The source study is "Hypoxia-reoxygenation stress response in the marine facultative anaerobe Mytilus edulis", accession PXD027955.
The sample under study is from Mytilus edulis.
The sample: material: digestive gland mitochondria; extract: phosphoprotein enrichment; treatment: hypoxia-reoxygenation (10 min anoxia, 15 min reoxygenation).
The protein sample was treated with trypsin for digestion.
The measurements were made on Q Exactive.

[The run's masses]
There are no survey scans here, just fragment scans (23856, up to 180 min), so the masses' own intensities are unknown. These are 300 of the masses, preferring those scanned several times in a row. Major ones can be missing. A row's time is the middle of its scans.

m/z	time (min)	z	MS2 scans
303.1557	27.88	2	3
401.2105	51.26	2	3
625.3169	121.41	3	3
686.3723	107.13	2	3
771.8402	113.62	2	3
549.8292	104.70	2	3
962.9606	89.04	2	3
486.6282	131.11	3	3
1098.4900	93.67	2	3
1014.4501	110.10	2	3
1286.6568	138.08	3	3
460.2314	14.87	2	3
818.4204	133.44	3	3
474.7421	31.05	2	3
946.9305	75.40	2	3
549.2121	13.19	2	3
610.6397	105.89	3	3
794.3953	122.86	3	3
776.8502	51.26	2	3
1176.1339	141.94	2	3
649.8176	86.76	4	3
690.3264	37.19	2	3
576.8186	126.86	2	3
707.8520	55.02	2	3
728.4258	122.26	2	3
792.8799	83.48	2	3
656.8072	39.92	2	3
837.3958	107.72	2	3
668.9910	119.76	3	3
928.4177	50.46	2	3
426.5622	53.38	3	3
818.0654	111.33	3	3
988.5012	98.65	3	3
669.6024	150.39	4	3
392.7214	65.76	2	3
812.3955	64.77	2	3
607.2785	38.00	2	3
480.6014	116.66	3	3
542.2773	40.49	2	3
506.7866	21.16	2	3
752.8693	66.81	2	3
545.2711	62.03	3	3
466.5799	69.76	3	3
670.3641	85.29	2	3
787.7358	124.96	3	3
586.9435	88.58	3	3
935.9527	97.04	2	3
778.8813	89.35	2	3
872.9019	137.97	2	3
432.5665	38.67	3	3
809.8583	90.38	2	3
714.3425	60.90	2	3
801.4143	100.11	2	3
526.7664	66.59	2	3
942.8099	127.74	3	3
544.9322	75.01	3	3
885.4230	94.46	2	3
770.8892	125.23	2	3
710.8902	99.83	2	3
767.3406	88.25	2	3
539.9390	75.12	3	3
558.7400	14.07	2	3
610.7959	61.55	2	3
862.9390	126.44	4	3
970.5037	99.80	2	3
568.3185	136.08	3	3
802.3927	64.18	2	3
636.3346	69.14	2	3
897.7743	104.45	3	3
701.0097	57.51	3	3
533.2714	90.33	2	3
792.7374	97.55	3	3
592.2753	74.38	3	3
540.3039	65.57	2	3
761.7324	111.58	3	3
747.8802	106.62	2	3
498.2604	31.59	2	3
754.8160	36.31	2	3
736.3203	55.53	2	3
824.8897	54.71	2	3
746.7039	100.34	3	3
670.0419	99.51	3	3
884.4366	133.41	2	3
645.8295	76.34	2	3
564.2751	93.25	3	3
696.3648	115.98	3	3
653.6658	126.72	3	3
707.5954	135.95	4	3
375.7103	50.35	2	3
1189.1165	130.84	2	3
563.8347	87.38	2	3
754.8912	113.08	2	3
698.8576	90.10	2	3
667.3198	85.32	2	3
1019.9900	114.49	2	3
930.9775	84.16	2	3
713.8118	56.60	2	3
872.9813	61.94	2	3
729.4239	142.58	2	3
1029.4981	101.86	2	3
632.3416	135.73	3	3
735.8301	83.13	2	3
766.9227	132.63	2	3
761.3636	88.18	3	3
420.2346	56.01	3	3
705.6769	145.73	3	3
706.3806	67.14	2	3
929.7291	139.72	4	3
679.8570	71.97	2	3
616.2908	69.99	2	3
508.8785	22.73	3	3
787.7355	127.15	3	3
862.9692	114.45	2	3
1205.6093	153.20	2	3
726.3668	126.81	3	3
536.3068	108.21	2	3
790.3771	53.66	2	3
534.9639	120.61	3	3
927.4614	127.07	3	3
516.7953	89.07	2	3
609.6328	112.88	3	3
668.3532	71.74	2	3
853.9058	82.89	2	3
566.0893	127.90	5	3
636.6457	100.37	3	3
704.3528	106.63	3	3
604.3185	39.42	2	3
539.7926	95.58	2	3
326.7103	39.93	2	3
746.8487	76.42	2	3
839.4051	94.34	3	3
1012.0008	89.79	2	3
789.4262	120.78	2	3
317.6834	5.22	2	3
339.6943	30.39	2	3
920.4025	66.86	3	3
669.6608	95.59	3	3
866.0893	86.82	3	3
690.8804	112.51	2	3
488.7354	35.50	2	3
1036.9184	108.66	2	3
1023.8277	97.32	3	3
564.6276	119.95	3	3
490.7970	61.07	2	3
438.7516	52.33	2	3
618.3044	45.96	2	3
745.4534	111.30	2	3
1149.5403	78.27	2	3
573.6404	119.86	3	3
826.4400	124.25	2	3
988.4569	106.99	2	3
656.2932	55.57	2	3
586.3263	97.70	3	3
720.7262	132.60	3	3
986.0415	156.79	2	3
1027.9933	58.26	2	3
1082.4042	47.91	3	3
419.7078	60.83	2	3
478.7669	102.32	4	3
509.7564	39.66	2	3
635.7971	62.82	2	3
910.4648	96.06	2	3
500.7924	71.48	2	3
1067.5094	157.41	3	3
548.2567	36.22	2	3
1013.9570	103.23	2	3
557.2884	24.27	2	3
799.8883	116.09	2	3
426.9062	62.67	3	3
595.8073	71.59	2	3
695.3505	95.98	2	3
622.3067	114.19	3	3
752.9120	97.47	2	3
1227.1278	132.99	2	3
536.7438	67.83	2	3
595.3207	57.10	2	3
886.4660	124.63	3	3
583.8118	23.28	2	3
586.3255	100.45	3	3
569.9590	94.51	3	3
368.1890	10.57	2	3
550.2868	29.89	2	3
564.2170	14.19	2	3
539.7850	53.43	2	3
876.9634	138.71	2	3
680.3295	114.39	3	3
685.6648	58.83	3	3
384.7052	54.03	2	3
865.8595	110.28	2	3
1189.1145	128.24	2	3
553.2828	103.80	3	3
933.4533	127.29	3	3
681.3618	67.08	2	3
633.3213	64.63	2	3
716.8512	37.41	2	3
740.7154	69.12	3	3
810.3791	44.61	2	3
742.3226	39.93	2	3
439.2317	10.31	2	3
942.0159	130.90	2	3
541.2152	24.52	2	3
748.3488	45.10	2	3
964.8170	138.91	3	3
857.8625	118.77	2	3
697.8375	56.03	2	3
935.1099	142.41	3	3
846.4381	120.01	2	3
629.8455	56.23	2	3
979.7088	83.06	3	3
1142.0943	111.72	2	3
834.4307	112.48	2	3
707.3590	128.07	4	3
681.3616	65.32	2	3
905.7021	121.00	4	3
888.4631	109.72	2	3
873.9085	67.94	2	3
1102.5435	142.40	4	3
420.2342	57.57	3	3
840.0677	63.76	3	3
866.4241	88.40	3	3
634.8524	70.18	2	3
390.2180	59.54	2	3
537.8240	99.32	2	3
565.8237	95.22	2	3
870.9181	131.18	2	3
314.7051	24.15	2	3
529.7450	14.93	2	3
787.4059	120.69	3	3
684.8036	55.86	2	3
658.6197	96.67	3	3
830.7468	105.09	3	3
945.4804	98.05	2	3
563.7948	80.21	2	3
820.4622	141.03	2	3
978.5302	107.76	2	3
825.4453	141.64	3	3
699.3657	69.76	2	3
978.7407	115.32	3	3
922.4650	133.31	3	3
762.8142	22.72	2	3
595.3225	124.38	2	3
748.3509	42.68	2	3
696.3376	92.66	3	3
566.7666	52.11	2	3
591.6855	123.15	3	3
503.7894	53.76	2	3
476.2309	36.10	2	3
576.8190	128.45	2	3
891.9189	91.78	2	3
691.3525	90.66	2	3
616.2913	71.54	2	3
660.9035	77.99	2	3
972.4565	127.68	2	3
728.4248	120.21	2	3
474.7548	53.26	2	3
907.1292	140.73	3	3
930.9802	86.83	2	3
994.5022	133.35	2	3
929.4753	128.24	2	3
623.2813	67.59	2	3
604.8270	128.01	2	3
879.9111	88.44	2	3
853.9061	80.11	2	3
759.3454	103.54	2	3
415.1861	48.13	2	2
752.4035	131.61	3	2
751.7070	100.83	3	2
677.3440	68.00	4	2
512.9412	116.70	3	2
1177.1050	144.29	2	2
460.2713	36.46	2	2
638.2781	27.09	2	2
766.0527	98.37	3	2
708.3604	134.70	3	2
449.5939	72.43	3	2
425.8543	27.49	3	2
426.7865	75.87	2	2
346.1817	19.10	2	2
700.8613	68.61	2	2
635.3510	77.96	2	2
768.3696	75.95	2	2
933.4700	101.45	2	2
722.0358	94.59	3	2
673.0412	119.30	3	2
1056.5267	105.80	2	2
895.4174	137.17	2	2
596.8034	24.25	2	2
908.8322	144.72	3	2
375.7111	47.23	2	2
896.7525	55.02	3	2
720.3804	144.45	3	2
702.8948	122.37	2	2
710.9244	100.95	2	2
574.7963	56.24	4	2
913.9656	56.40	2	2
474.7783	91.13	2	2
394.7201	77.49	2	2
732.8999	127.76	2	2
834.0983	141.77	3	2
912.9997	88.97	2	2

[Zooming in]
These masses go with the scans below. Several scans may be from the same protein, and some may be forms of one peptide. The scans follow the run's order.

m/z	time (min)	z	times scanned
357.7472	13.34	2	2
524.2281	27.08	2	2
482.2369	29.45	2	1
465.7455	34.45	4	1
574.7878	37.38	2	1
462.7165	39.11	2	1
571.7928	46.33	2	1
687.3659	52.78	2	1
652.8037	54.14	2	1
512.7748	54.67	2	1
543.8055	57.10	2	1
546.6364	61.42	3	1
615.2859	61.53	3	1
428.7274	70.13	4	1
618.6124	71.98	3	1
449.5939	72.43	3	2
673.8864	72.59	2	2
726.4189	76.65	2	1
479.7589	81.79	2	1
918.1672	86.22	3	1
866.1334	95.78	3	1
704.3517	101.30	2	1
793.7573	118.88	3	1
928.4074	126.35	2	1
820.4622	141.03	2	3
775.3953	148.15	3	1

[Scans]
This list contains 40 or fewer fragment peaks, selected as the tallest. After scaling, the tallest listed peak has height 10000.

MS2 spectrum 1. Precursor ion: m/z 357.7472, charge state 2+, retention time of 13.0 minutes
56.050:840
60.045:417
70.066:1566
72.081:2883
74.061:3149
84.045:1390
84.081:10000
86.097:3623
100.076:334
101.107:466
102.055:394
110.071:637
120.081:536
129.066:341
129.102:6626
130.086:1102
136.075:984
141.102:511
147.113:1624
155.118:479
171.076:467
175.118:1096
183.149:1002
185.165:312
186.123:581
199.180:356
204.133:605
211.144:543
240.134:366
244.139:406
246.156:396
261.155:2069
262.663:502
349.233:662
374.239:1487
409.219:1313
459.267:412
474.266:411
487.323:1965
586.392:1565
Interpreted peaks:
ion	m/z
immonium V	72.081
immonium K-17	84.081
immonium L/I	86.097
a1	101.107
y1-18	129.102
y1-17	130.086
y1	147.113
y2-18	186.123
y2	204.133
b2-17	211.144
y3	261.155
p-17^2	349.233
y4	374.239
y5	487.323
y6	586.392
Peptide call: KVLLGGK [99%]

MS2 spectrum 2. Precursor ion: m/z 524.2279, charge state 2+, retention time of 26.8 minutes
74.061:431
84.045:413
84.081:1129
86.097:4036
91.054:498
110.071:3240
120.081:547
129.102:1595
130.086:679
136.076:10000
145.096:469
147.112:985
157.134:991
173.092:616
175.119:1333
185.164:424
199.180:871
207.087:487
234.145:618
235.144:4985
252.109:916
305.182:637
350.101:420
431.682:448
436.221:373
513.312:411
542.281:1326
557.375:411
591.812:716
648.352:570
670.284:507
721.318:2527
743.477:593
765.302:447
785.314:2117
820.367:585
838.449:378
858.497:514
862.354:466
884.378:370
Interpreted peaks:
ion	m/z
immonium K-17	84.081
y1-18	129.102
y1-17	130.086
immonium Y	136.076
y1	147.112
y2	234.145
a2	235.144
y3	305.182
internal DM(ox)S	350.101
y4	436.221
y6	670.284
y7-64	721.318
y7	785.314
y8	884.378
Peptide call: YVDM(ox)SMASK [70%]; alternatively YVDMSM(ox)ASK [25%]
The site of the modification is ambiguous.

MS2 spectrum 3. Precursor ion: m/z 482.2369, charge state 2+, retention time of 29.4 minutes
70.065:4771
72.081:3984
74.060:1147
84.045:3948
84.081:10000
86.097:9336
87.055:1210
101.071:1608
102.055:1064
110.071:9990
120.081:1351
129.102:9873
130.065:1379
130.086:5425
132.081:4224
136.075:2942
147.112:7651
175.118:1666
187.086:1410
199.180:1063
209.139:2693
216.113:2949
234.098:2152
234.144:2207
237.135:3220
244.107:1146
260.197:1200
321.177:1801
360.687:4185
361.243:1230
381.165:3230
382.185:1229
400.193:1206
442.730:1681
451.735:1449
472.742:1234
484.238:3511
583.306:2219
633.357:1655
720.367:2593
Interpreted peaks:
ion	m/z
immonium V	72.081
immonium K-17	84.081
immonium H	110.071
y1-18	129.102
y1-17	130.086
immonium Y	136.075
y1	147.112
internal HV-28	209.139
a2	216.113
y2	234.144
internal HV	237.135
b2	244.107
y3	321.177
y6^2	360.687
b3	381.165
internal HVY	400.193
y4	484.238
y5	583.306
y6	720.367
Peptide call: GWHVYSSK [99%]

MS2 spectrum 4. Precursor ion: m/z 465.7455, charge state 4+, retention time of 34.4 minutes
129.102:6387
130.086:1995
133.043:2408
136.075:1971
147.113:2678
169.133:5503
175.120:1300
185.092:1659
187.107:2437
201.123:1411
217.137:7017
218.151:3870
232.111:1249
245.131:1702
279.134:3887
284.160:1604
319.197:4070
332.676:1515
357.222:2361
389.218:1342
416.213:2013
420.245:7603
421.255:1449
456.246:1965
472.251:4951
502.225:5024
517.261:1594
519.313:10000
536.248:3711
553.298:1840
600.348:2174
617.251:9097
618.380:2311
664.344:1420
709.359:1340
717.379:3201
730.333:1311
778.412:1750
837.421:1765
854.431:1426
Interpreted peaks:
ion	m/z
y1-18	129.102
y1-17	130.086
immonium C(cam)	133.043
y1	147.113
y2-17	201.123
a2	217.137
y2	218.151
b2	245.131
y3	319.197
y4	420.245
y5	519.313
y6	618.380
y7	778.412
Peptide call: IMSAHKGEVQC(cam)VVTTAK selected as M+1 [99%]

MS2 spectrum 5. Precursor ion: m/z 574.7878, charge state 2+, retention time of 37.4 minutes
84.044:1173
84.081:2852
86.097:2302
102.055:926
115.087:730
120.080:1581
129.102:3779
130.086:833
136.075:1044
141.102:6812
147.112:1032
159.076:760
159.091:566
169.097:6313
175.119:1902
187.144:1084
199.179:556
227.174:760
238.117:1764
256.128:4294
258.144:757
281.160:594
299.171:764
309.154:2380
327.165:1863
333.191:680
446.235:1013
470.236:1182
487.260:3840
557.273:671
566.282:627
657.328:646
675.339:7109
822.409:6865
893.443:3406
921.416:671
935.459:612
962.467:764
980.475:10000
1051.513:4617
Interpreted peaks:
ion	m/z
immonium F	120.080
a2	141.102
internal AS	159.076
b2	169.097
y1	175.119
b3-18	238.117
b3	256.128
a4	299.171
b4-18	309.154
b4	327.165
y5-17	470.236
y5	487.260
b6-18	557.273
y7-18	657.328
y7	675.339
y8	822.409
y9	893.443
y10-18	962.467
y10	980.475
y11	1051.513
Peptide call: PASAFTSPAGSR [99%]

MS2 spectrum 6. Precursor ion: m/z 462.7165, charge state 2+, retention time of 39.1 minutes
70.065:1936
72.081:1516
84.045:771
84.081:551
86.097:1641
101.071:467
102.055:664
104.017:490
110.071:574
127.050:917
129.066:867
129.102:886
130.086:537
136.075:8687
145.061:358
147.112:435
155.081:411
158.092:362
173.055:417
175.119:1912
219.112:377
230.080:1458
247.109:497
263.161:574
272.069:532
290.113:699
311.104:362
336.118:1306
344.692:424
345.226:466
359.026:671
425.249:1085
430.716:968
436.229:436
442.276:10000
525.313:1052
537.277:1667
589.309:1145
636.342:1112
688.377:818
Interpreted peaks:
ion	m/z
immonium P	70.065
immonium L/I	86.097
immonium Y	136.075
a2	145.061
internal PG	155.081
y1-17	158.092
b2	173.055
y1	175.119
internal YM(ox)	311.104
b3	336.118
y3	345.226
y4-17	425.249
p-64^2	430.716
y4	442.276
y5-64	525.313
y5	589.309
y6-64	688.377
Peptide call: GDYM(ox)PGLR [99%]

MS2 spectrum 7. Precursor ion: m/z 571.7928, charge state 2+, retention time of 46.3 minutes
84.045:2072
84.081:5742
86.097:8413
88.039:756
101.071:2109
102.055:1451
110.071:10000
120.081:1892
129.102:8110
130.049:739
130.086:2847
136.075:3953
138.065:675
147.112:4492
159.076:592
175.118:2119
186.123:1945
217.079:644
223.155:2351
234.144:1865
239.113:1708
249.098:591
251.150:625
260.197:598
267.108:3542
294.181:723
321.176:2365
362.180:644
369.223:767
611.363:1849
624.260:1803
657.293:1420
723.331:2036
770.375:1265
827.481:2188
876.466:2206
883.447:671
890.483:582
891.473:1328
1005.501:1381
Interpreted peaks:
ion	m/z
immonium E-18	84.045
immonium K-17	84.081
immonium L/I	86.097
immonium D	88.039
immonium E	102.055
immonium H	110.071
y1-18	129.102
y1-17	130.086
y1	147.112
y2	234.144
a2	239.113
b2-18	249.098
b2	267.108
y3	321.176
b3-18	362.180
b5	624.260
b6	723.331
y8	876.466
y9	1005.501
Peptide call: HELEDVVSSK [90%]

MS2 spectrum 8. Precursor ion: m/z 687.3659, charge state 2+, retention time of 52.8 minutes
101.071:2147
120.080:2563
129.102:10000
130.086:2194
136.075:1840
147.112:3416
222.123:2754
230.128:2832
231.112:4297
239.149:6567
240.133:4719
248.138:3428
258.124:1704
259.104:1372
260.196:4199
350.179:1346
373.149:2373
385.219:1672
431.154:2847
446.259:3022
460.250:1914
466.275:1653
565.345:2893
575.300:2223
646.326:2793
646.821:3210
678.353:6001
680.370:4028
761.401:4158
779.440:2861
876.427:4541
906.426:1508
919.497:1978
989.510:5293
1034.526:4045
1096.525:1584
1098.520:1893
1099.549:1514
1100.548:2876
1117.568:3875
Interpreted peaks:
ion	m/z
a1	101.071
y1-18	129.102
y1-17	130.086
y1	147.112
b2-18	239.149
b2-17	240.133
y2	260.196
b3	385.219
y4	446.259
y5	575.300
p-18^2	678.353
y7	761.401
y8	876.427
y9	989.510
b10-18	1096.525
y10-18	1099.549
y10-17	1100.548
y10	1117.568
Peptide call: QKQLDSVEGELK [99%]

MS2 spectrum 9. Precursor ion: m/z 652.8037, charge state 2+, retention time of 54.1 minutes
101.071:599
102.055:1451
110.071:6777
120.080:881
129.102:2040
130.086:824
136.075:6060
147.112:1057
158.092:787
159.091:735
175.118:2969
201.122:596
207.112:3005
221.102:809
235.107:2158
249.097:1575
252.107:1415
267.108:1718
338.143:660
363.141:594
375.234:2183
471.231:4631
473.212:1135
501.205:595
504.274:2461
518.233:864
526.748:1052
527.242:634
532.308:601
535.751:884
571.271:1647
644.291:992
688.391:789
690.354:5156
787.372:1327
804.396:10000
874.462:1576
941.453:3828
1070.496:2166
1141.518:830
Interpreted peaks:
ion	m/z
immonium E	102.055
immonium H	110.071
immonium Y	136.075
y1-17	158.092
immonium W	159.091
y1	175.118
internal SL	201.122
a2	207.112
b2	235.107
internal EH-18	249.097
internal HN	252.107
internal EH	267.108
internal AEH	338.143
y3	375.234
y7^2	471.231
a4	473.212
b4	501.205
y4	504.274
y8-18^2	526.748
y8-17^2	527.242
y8^2	535.751
y9^2	571.271
p-17^2	644.291
y5	690.354
y6-17	787.372
y6	804.396
y7	941.453
y8	1070.496
Peptide call: YAEHNWESLR [99%]

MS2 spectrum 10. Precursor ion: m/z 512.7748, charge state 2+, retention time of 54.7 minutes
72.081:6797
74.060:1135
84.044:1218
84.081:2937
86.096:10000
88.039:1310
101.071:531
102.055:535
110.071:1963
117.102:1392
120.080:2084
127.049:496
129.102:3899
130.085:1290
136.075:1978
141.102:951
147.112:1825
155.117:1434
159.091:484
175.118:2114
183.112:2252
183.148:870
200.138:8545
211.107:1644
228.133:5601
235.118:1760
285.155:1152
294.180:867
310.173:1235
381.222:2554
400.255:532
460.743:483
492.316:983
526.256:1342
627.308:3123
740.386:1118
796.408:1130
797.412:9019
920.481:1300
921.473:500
Interpreted peaks:
ion	m/z
immonium T	74.060
immonium L/I	86.096
immonium Y	136.075
y1	175.118
a2	200.138
b2-17	211.107
b2	228.133
b3	285.155
y4	526.256
y5	627.308
y6	740.386
y7	797.412
Peptide call: NLGLTSTYR [99%]

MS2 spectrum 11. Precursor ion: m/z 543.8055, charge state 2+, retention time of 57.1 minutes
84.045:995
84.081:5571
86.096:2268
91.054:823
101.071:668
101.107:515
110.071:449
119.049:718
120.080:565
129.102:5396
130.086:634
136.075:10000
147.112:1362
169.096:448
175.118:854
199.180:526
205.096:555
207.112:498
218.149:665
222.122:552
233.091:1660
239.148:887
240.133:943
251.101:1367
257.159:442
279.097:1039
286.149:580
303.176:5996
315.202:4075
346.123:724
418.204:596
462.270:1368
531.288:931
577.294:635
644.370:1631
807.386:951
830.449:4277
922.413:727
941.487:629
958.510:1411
Interpreted peaks:
ion	m/z
immonium Q-17	84.045
immonium K-17	84.081
immonium L/I	86.096
immonium Q	101.071
a1	101.107
y1	175.118
b2-18	239.148
b2-17	240.133
b2	257.159
y2-17	286.149
y2	303.176
y3	418.204
y4	531.288
y5	644.370
y6	830.449
y7-17	941.487
y7	958.510
Peptide call: KQWLLDQR [99%]

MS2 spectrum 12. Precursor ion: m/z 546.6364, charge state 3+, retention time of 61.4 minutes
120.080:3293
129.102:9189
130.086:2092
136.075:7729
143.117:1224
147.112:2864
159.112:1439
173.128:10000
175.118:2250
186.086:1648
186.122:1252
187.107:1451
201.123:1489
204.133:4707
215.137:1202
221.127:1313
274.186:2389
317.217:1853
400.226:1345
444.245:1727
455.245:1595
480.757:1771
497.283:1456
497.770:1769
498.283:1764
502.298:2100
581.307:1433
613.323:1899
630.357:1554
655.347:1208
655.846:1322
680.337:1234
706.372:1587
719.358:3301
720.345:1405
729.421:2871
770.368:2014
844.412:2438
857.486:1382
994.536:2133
Interpreted peaks:
ion	m/z
y1-18	129.102
y1-17	130.086
y1	147.112
y3^2	159.112
a2	173.128
internal QG	186.086
y2-18	186.122
y2-17	187.107
b2	201.123
y2	204.133
y3	317.217
b4	444.245
b8^2	455.245
y9^2	497.770
y5	502.298
y6-17	613.323
y6	630.357
y12^2	655.347
y12^2 iso1	655.846
y7	729.421
y8	857.486
y9	994.536
Peptide call: SLKDTVHQVQGQIGK [99%]

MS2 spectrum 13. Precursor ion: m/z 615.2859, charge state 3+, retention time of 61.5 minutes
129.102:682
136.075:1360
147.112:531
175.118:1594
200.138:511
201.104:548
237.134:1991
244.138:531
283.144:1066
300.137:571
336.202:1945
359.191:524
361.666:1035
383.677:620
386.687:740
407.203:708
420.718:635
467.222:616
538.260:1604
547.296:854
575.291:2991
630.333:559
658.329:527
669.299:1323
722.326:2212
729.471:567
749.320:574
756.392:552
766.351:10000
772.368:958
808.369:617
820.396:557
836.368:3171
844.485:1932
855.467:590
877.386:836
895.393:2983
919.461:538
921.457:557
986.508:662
Interpreted peaks:
ion	m/z
immonium Y	136.075
y1	175.118
b2	244.138
internal PMA	300.137
b6^2	361.666
y6^2	383.677
b3	407.203
y3	467.222
y4	538.260
a5	547.296
b5	575.291
b6-64	658.329
y5	669.299
b6	722.326
y6-17	749.320
y6	766.351
b7-64	772.368
a7	808.369
b7	836.368
y7-18	877.386
y7	895.393
Peptide call: SRYPAM(ox)NIEPMAYER [99%]

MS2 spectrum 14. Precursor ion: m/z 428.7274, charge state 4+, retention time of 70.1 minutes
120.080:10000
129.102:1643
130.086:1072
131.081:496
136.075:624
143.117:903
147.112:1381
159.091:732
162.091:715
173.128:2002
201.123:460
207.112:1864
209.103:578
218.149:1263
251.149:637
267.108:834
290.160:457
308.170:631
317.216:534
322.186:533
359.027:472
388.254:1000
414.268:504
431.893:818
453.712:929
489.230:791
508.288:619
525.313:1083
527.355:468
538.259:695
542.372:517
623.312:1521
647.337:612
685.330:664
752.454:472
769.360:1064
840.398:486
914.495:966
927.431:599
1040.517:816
Interpreted peaks:
ion	m/z
immonium F	120.080
y1-18	129.102
y1-17	130.086
y1	147.112
y2-17	201.123
a2	207.112
internal HA	209.103
y2	218.149
internal IH	251.149
internal HE	267.108
internal HAV	308.170
y3	317.216
internal AIH	322.186
y4	388.254
y11^3	431.893
y5-17	508.288
y5	525.313
y11^2	647.337
b6	685.330
Peptide call: FSAIHEFQNLHAVAK [99%]

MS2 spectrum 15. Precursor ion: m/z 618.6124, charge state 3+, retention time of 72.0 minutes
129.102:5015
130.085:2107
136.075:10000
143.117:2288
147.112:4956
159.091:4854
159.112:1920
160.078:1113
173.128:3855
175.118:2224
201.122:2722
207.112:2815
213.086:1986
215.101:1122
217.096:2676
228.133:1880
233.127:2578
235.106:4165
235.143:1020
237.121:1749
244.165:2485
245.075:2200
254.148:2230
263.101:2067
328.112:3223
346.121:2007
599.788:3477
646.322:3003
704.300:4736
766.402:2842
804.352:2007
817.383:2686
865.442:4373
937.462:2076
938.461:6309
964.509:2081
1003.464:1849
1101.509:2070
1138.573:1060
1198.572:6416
Interpreted peaks:
ion	m/z
y1-18	129.102
y1-17	130.085
immonium Y	136.075
y1	147.112
a2	235.106
b2	263.101
internal DET-18	328.112
internal DET	346.121
y10^2	599.788
y6	766.402
y8	938.461
y9	1101.509
y10	1198.572
Peptide call: FDETYPYGDKQDTFK [90%]

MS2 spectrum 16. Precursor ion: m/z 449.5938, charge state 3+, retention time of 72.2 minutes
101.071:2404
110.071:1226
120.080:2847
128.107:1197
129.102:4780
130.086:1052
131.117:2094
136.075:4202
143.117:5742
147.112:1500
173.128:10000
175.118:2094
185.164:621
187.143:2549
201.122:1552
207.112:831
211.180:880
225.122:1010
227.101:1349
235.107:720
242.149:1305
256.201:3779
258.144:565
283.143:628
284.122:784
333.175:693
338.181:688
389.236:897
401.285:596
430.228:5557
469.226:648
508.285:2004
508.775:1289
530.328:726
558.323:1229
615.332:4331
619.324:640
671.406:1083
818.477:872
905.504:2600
Interpreted peaks:
ion	m/z
immonium Q	101.071
immonium F	120.080
y1-18	129.102
y1-17	130.086
y1	147.112
a2	173.128
b2	201.122
internal SF-28	207.112
internal SF	235.107
internal LQ	242.149
y2-18	258.144
internal PGE	284.122
y3	333.175
y4	430.228
y9-18^2	508.285
y9-17^2	508.775
y5	558.323
y6	671.406
y7	818.477
y8	905.504
Peptide call: TVLQSFLKPGEK [99%]

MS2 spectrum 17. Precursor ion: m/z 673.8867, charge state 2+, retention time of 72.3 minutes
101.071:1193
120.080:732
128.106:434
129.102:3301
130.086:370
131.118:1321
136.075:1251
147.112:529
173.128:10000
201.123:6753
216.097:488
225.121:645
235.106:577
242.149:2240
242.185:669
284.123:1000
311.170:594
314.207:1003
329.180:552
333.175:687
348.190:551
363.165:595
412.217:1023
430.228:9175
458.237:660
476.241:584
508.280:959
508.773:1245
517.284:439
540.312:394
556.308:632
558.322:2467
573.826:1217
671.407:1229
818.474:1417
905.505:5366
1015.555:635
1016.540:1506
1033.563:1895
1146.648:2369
The same neutral mass as scan 16, at another charge and at about the same time. The peaks in common include that scan's b2, y1, y3, y4, y5, y6, y7 and y8.
Interpreted peaks:
ion	m/z
immonium Q	101.071
immonium F	120.080
y1-18	129.102
y1-17	130.086
y1	147.112
a2	173.128
b2	201.123
internal QS	216.097
internal SF	235.106
internal LQ	242.149
internal LK	242.185
internal PGE	284.123
internal LQS-18	311.170
b3	314.207
internal LQS	329.180
y3	333.175
internal SFL	348.190
internal QSF	363.165
y4-18	412.217
y4	430.228
y9-18^2	508.280
y9-17^2	508.773
y9^2	517.284
y5-18	540.312
y5	558.322
y10^2	573.826
y6	671.407
y7	818.474
y8	905.505
y9-18	1015.555
y9-17	1016.540
y9	1033.563
y10	1146.648
Peptide call: TVLQSFLKPGEK [99%]

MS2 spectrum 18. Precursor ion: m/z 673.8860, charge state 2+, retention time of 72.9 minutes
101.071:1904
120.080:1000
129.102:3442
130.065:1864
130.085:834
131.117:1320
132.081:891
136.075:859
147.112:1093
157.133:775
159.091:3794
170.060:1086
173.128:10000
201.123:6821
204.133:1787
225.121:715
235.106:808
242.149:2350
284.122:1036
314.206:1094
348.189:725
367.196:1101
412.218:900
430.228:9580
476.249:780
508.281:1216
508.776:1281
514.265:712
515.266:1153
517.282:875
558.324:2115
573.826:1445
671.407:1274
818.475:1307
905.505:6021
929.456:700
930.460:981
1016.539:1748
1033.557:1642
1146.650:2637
The same precursor as scan 17. Recurring here: scan 17's y5, y6, y7, y8, y9, y9^2, y10 and y10^2.
Interpreted peaks:
ion	m/z
immonium Q	101.071
immonium F	120.080
y1-18	129.102
y1-17	130.085
y1	147.112
a2	173.128
b2	201.123
internal SF	235.106
internal LQ	242.149
internal PGE	284.122
b3	314.206
internal SFL	348.189
y4-18	412.218
y4	430.228
internal LQSF	476.249
y9-18^2	508.281
y9-17^2	508.776
y9^2	517.282
y5	558.324
y10^2	573.826
y6	671.407
y7	818.475
y8	905.505
y9-17	1016.539
y9	1033.557
y10	1146.650
Peptide call: TVLQSFLKPGEK [99%]

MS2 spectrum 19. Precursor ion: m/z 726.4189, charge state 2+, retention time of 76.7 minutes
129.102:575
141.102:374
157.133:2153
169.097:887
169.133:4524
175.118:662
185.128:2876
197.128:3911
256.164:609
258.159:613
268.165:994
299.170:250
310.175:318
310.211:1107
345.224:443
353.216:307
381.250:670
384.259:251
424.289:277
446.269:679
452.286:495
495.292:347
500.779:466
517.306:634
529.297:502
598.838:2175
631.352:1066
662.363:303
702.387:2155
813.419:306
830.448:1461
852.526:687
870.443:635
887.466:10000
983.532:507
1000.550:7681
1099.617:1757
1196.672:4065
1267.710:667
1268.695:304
Interpreted peaks:
ion	m/z
internal AP-28	141.102
a2	157.133
internal AP	169.097
internal PV-28	169.133
y1	175.118
b2	185.128
internal PV	197.128
b3	256.164
internal APV	268.165
internal LGQ	299.170
internal PVL	310.211
y3	345.224
b4	353.216
internal LAPV	381.250
a5	424.289
y4	446.269
b5	452.286
internal PVLGQ	495.292
y10^2	500.779
y5	517.306
y12^2	598.838
y6	631.352
y7	702.387
y8-17	813.419
y8	830.448
y9-17	870.443
y9	887.466
y10-17	983.532
y10	1000.550
y11	1099.617
y12	1196.672
y13	1267.710
Peptide call: ALAPVLGQANATGLR [99%]

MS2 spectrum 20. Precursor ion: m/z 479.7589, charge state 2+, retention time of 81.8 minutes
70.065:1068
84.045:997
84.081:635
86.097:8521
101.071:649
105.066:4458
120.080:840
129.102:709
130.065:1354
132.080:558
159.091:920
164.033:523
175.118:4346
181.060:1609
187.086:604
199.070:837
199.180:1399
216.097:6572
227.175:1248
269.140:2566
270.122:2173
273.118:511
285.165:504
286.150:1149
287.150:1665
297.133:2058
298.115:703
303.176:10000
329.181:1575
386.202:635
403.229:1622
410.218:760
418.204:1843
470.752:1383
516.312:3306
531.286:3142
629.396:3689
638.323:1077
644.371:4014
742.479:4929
Against scan 11, this peptide measures about 128.09 Da lighter. Recurring here: that scan's y1, y2, y3, y4 and y5.
Interpreted peaks:
ion	m/z
immonium Q-17	84.045
immonium L/I	86.097
a1	101.071
immonium W	159.091
y1	175.118
internal LL-28	199.180
internal LL	227.175
y2-18	285.165
y2-17	286.150
a2	287.150
b2-18	297.133
b2-17	298.115
y2	303.176
b3-18	410.218
y3	418.204
p-18^2	470.752
y4	531.286
b5-18	638.323
y5	644.371
Peptide call: QWLLDQR [99%]
Further peaks fit a co-eluting peptide: SQLLILDR, charge 2, m/z 479.29; its peaks: b2 216.097, b3 329.181, y3 403.229, y4 516.312, y5 629.396, y6 742.479

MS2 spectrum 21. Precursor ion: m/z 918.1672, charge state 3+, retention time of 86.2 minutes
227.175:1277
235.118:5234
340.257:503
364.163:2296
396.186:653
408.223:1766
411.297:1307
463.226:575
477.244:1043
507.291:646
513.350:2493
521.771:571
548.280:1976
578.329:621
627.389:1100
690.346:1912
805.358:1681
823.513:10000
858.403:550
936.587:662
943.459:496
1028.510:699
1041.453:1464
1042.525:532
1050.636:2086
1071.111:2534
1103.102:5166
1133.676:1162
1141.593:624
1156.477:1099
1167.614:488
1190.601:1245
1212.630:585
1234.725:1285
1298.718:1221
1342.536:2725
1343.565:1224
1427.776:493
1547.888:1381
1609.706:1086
Interpreted peaks:
ion	m/z
internal PH	235.118
internal PPNS	396.186
internal PVNP	408.223
b9-18^2	463.226
y4	513.350
b10^2	521.771
b5	548.280
y5	627.389
y7	823.513
y8	936.587
b9	943.459
b10	1042.525
y9	1050.636
y20^2	1103.102
y10-64	1133.676
b11	1141.593
y21^2	1167.614
b12	1212.630
y11-64	1234.725
y11	1298.718
y14-64	1547.888
Peptide call: LAPHEPPNSVVALETM(ox)NLPVNPIKR [99%]

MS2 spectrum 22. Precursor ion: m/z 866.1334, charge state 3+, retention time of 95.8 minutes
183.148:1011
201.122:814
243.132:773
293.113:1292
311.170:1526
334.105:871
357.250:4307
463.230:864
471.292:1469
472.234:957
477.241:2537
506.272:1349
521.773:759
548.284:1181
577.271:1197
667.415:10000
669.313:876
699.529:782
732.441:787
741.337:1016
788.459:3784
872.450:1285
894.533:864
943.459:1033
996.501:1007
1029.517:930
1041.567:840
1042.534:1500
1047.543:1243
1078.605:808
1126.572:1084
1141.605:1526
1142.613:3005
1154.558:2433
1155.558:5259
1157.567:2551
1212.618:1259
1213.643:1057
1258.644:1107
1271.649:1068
Compared with scan 21, this peptide measures about 156.10 Da lighter. Recurring here: scan 21's b5, b9, b10, b10^2, b11 and b12. Moved by the same mass: that scan's y4 to 357.250 (y3 here), y5 to 471.292 (y4 here), y7 to 667.415 (y6 here), y9 to 894.533 (y8 here), y11 to 1142.613 (y10 here).
Interpreted peaks:
ion	m/z
b4-18^2	201.122
internal LE	243.132
internal PVN	311.170
y3	357.250
b9-18^2	463.230
y4	471.292
b9^2	472.234
b10^2	521.773
b5	548.284
y6	667.415
y8	894.533
b9	943.459
y9	1041.567
b10	1042.534
b11	1141.605
y10	1142.613
b12	1212.618
y11	1271.649
Peptide call: LAPHEPPNSVVALETM(ox)NLPVNPIK [99%]

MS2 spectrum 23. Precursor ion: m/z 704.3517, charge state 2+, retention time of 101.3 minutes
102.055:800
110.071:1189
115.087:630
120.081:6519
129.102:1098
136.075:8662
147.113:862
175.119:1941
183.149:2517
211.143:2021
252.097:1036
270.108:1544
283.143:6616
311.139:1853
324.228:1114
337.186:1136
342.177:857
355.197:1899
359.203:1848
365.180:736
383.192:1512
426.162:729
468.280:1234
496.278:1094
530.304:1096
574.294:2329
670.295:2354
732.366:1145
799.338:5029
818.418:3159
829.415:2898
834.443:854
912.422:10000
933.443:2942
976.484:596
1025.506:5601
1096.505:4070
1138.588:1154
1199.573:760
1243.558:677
Interpreted peaks:
ion	m/z
immonium E	102.055
immonium Y	136.075
y1	175.119
internal PL-28	183.149
internal PL	211.143
b3-18	252.097
b3	270.108
internal PLL	324.228
a4	355.197
b4-18	365.180
b4	383.192
a5	468.280
b5	496.278
y5	670.295
y6	799.338
y7	912.422
y8	1025.506
y9	1138.588
Peptide call: N(deam)GPLLIEC(cam)ATYR [98%]

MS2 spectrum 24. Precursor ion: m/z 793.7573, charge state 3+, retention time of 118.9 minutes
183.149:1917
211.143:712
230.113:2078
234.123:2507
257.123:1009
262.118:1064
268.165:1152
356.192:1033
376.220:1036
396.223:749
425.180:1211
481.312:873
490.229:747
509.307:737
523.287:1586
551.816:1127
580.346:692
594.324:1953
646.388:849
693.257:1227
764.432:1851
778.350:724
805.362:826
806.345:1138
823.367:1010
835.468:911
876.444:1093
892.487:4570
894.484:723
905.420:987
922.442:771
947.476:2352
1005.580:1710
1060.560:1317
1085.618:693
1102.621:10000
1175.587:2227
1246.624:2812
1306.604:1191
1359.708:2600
Interpreted peaks:
ion	m/z
internal PL-28	183.149
internal PL	211.143
internal TQ	230.113
a2	234.123
internal GAQ	257.123
b2	262.118
internal PLG	268.165
internal VGAQ	356.192
y3	376.220
internal AQVP	396.223
b3	425.180
internal PLGAGI	509.307
y4	523.287
y11^2	551.816
y5	594.324
b7-17	693.257
y7	764.432
b8-18	805.362
b8-17	806.345
b8	823.367
y8	835.468
y9	892.487
b9-17	905.420
b9	922.442
y10	1005.580
y11	1102.621
Peptide call: NFYGGNGIVGAQVPLGAGIAFTQK [99%]

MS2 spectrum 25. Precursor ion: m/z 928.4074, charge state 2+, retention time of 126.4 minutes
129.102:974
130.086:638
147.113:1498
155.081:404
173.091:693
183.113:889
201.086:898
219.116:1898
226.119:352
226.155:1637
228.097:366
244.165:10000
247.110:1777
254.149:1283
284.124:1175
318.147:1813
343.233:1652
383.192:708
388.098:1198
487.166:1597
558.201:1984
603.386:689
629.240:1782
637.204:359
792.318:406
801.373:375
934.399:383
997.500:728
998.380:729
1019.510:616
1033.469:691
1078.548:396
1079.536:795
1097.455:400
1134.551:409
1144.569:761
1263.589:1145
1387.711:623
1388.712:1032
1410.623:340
Interpreted peaks: nothing assigned
Peptide call: no peptide assigned

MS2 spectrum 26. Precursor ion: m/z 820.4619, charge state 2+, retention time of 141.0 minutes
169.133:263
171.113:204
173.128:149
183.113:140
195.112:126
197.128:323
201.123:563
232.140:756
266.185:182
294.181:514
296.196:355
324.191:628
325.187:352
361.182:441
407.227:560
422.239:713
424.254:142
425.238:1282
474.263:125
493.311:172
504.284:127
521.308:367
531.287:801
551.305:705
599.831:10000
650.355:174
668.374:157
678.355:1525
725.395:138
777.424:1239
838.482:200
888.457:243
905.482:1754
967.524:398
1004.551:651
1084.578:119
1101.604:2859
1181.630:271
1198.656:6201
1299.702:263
Interpreted peaks:
ion	m/z
internal PV-28	169.133
internal GI	171.113
internal VT-28	173.128
internal VT-18	183.113
internal PP	195.112
internal PV	197.128
internal VT	201.123
y2	232.140
internal PPV	294.181
b3-17	324.191
internal PVQ	325.187
y3	361.182
internal PPVQ	422.239
b4-18	424.254
b4-17	425.238
y4	474.263
b5-18	521.308
y5	531.287
y10^2	551.305
y11^2	599.831
y12^2	650.355
internal PPVQVF	668.374
y6	678.355
y7	777.424
y8-17	888.457
y8	905.482
y9	1004.551
y10-17	1084.578
y10	1101.604
y11-17	1181.630
y11	1198.656
y12	1299.702
Peptide call: QLVTPPVQVFGIEGR [99%]

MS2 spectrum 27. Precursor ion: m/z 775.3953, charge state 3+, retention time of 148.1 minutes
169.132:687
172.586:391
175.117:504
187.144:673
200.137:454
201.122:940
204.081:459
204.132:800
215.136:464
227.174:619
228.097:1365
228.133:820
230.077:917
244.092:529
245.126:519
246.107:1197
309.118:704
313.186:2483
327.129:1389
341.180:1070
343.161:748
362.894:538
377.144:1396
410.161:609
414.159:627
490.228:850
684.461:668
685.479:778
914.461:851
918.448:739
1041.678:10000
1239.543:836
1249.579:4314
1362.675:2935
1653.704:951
Interpreted peaks: nothing assigned
Peptide call: unassigned

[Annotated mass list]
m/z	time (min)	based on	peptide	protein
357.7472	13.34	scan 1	KVLLGGK	NDUFB6 (A0A8S3R5L2)
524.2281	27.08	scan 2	YVDM(ox)SMASK (site uncertain)	Oligomycin sensitivity conferral protein (A0A8S3QNZ0)
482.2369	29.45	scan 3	GWHVYSSK	NDUFB6 (A0A8S3R5L2)
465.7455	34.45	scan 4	IMSAHKGEVQC(cam)VVTTAK selected as M+1	Oligomycin sensitivity conferral protein (A0A8S3QNZ0)
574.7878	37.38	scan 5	PASAFTSPAGSR	Glycogen [starch] synthase (A0A8S3RBC4)
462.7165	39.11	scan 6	GDYM(ox)PGLR	Pyruvate dehydrogenase E1 component subunit alpha (A0A8S3THU1)
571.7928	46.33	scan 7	HELEDVVSSK	IRS-type PTB domain-containing protein (A0A8S3RFC9)
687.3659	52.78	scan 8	QKQLDSVEGELK	Oligomycin sensitivity conferral protein (A0A8S3QNZ0)
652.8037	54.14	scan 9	YAEHNWESLR	NDUFB6 (A0A8S3R5L2)
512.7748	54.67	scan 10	NLGLTSTYR	IRS-type PTB domain-containing protein (A0A8S3RFC9)
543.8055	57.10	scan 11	KQWLLDQR	NDUFB6 (A0A8S3R5L2)
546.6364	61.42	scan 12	SLKDTVHQVQGQIGK	Glycogen [starch] synthase (A0A8S3RBC4)
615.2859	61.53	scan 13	SRYPAM(ox)NIEPMAYER	NDUFB6 (A0A8S3R5L2)
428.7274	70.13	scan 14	FSAIHEFQNLHAVAK	Glycogen [starch] synthase (A0A8S3RBC4)
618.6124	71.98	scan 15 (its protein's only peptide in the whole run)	FDETYPYGDKQDTFK	Endoplasmic reticulum resident protein 29 (A0A8S3PRQ1) (rests on one peptide)
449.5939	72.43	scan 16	TVLQSFLKPGEK	Oligomycin sensitivity conferral protein (A0A8S3QNZ0)
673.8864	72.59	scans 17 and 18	TVLQSFLKPGEK	Oligomycin sensitivity conferral protein (A0A8S3QNZ0)
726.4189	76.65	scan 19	ALAPVLGQANATGLR	NDUFB6 (A0A8S3R5L2)
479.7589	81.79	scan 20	QWLLDQR	NDUFB6 (A0A8S3R5L2)
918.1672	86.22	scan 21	LAPHEPPNSVVALETM(ox)NLPVNPIKR	NDUFB6 (A0A8S3R5L2)
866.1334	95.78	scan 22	LAPHEPPNSVVALETM(ox)NLPVNPIK	NDUFB6 (A0A8S3R5L2)
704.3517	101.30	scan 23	N(deam)GPLLIEC(cam)ATYR	Pyruvate dehydrogenase E1 component subunit alpha (A0A8S3THU1)
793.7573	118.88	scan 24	NFYGGNGIVGAQVPLGAGIAFTQK	Pyruvate dehydrogenase E1 component subunit alpha (A0A8S3THU1)
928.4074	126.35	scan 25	unlabelled	-
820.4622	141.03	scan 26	QLVTPPVQVFGIEGR	Oligomycin sensitivity conferral protein (A0A8S3QNZ0)
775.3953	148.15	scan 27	unlabelled	-

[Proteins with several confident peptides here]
- Scans 1, 3, 9, 11, 13, 19, 20, 21 and 22: 9 peptides of NDUFB6 (MEDL_17043, A0A8S3R5L2). These scans cover residues 32-46, 63-95, 107-121, 143-160 and 186-192 of its 201 residues.
- Scans 2, 4, 8, 16, 17, 18 and 26: 5 peptides of Oligomycin sensitivity conferral protein (MEDL_12134, A0A8S3QNZ0). These scans cover residues 21-35, 47-58, 127-143, 155-166 and 189-197 of its 209 residues.
- Scans 5, 12 and 14: 3 peptides of Glycogen [starch] synthase (MEDL_19582, A0A8S3RBC4). These scans cover residues 258-272, 359-373 and 607-618 of its 652 residues.
- Scans 6, 23 and 24: 3 peptides of Pyruvate dehydrogenase E1 component subunit alpha (MEDL_43508, A0A8S3THU1). These scans cover residues 154-177, 241-248 and 271-282 of its 384 residues.
- Scans 7 and 10: 2 peptides of IRS-type PTB domain-containing protein (MEDL_20994, A0A8S3RFC9). These scans cover residues 106-114 and 227-236 of its 475 residues.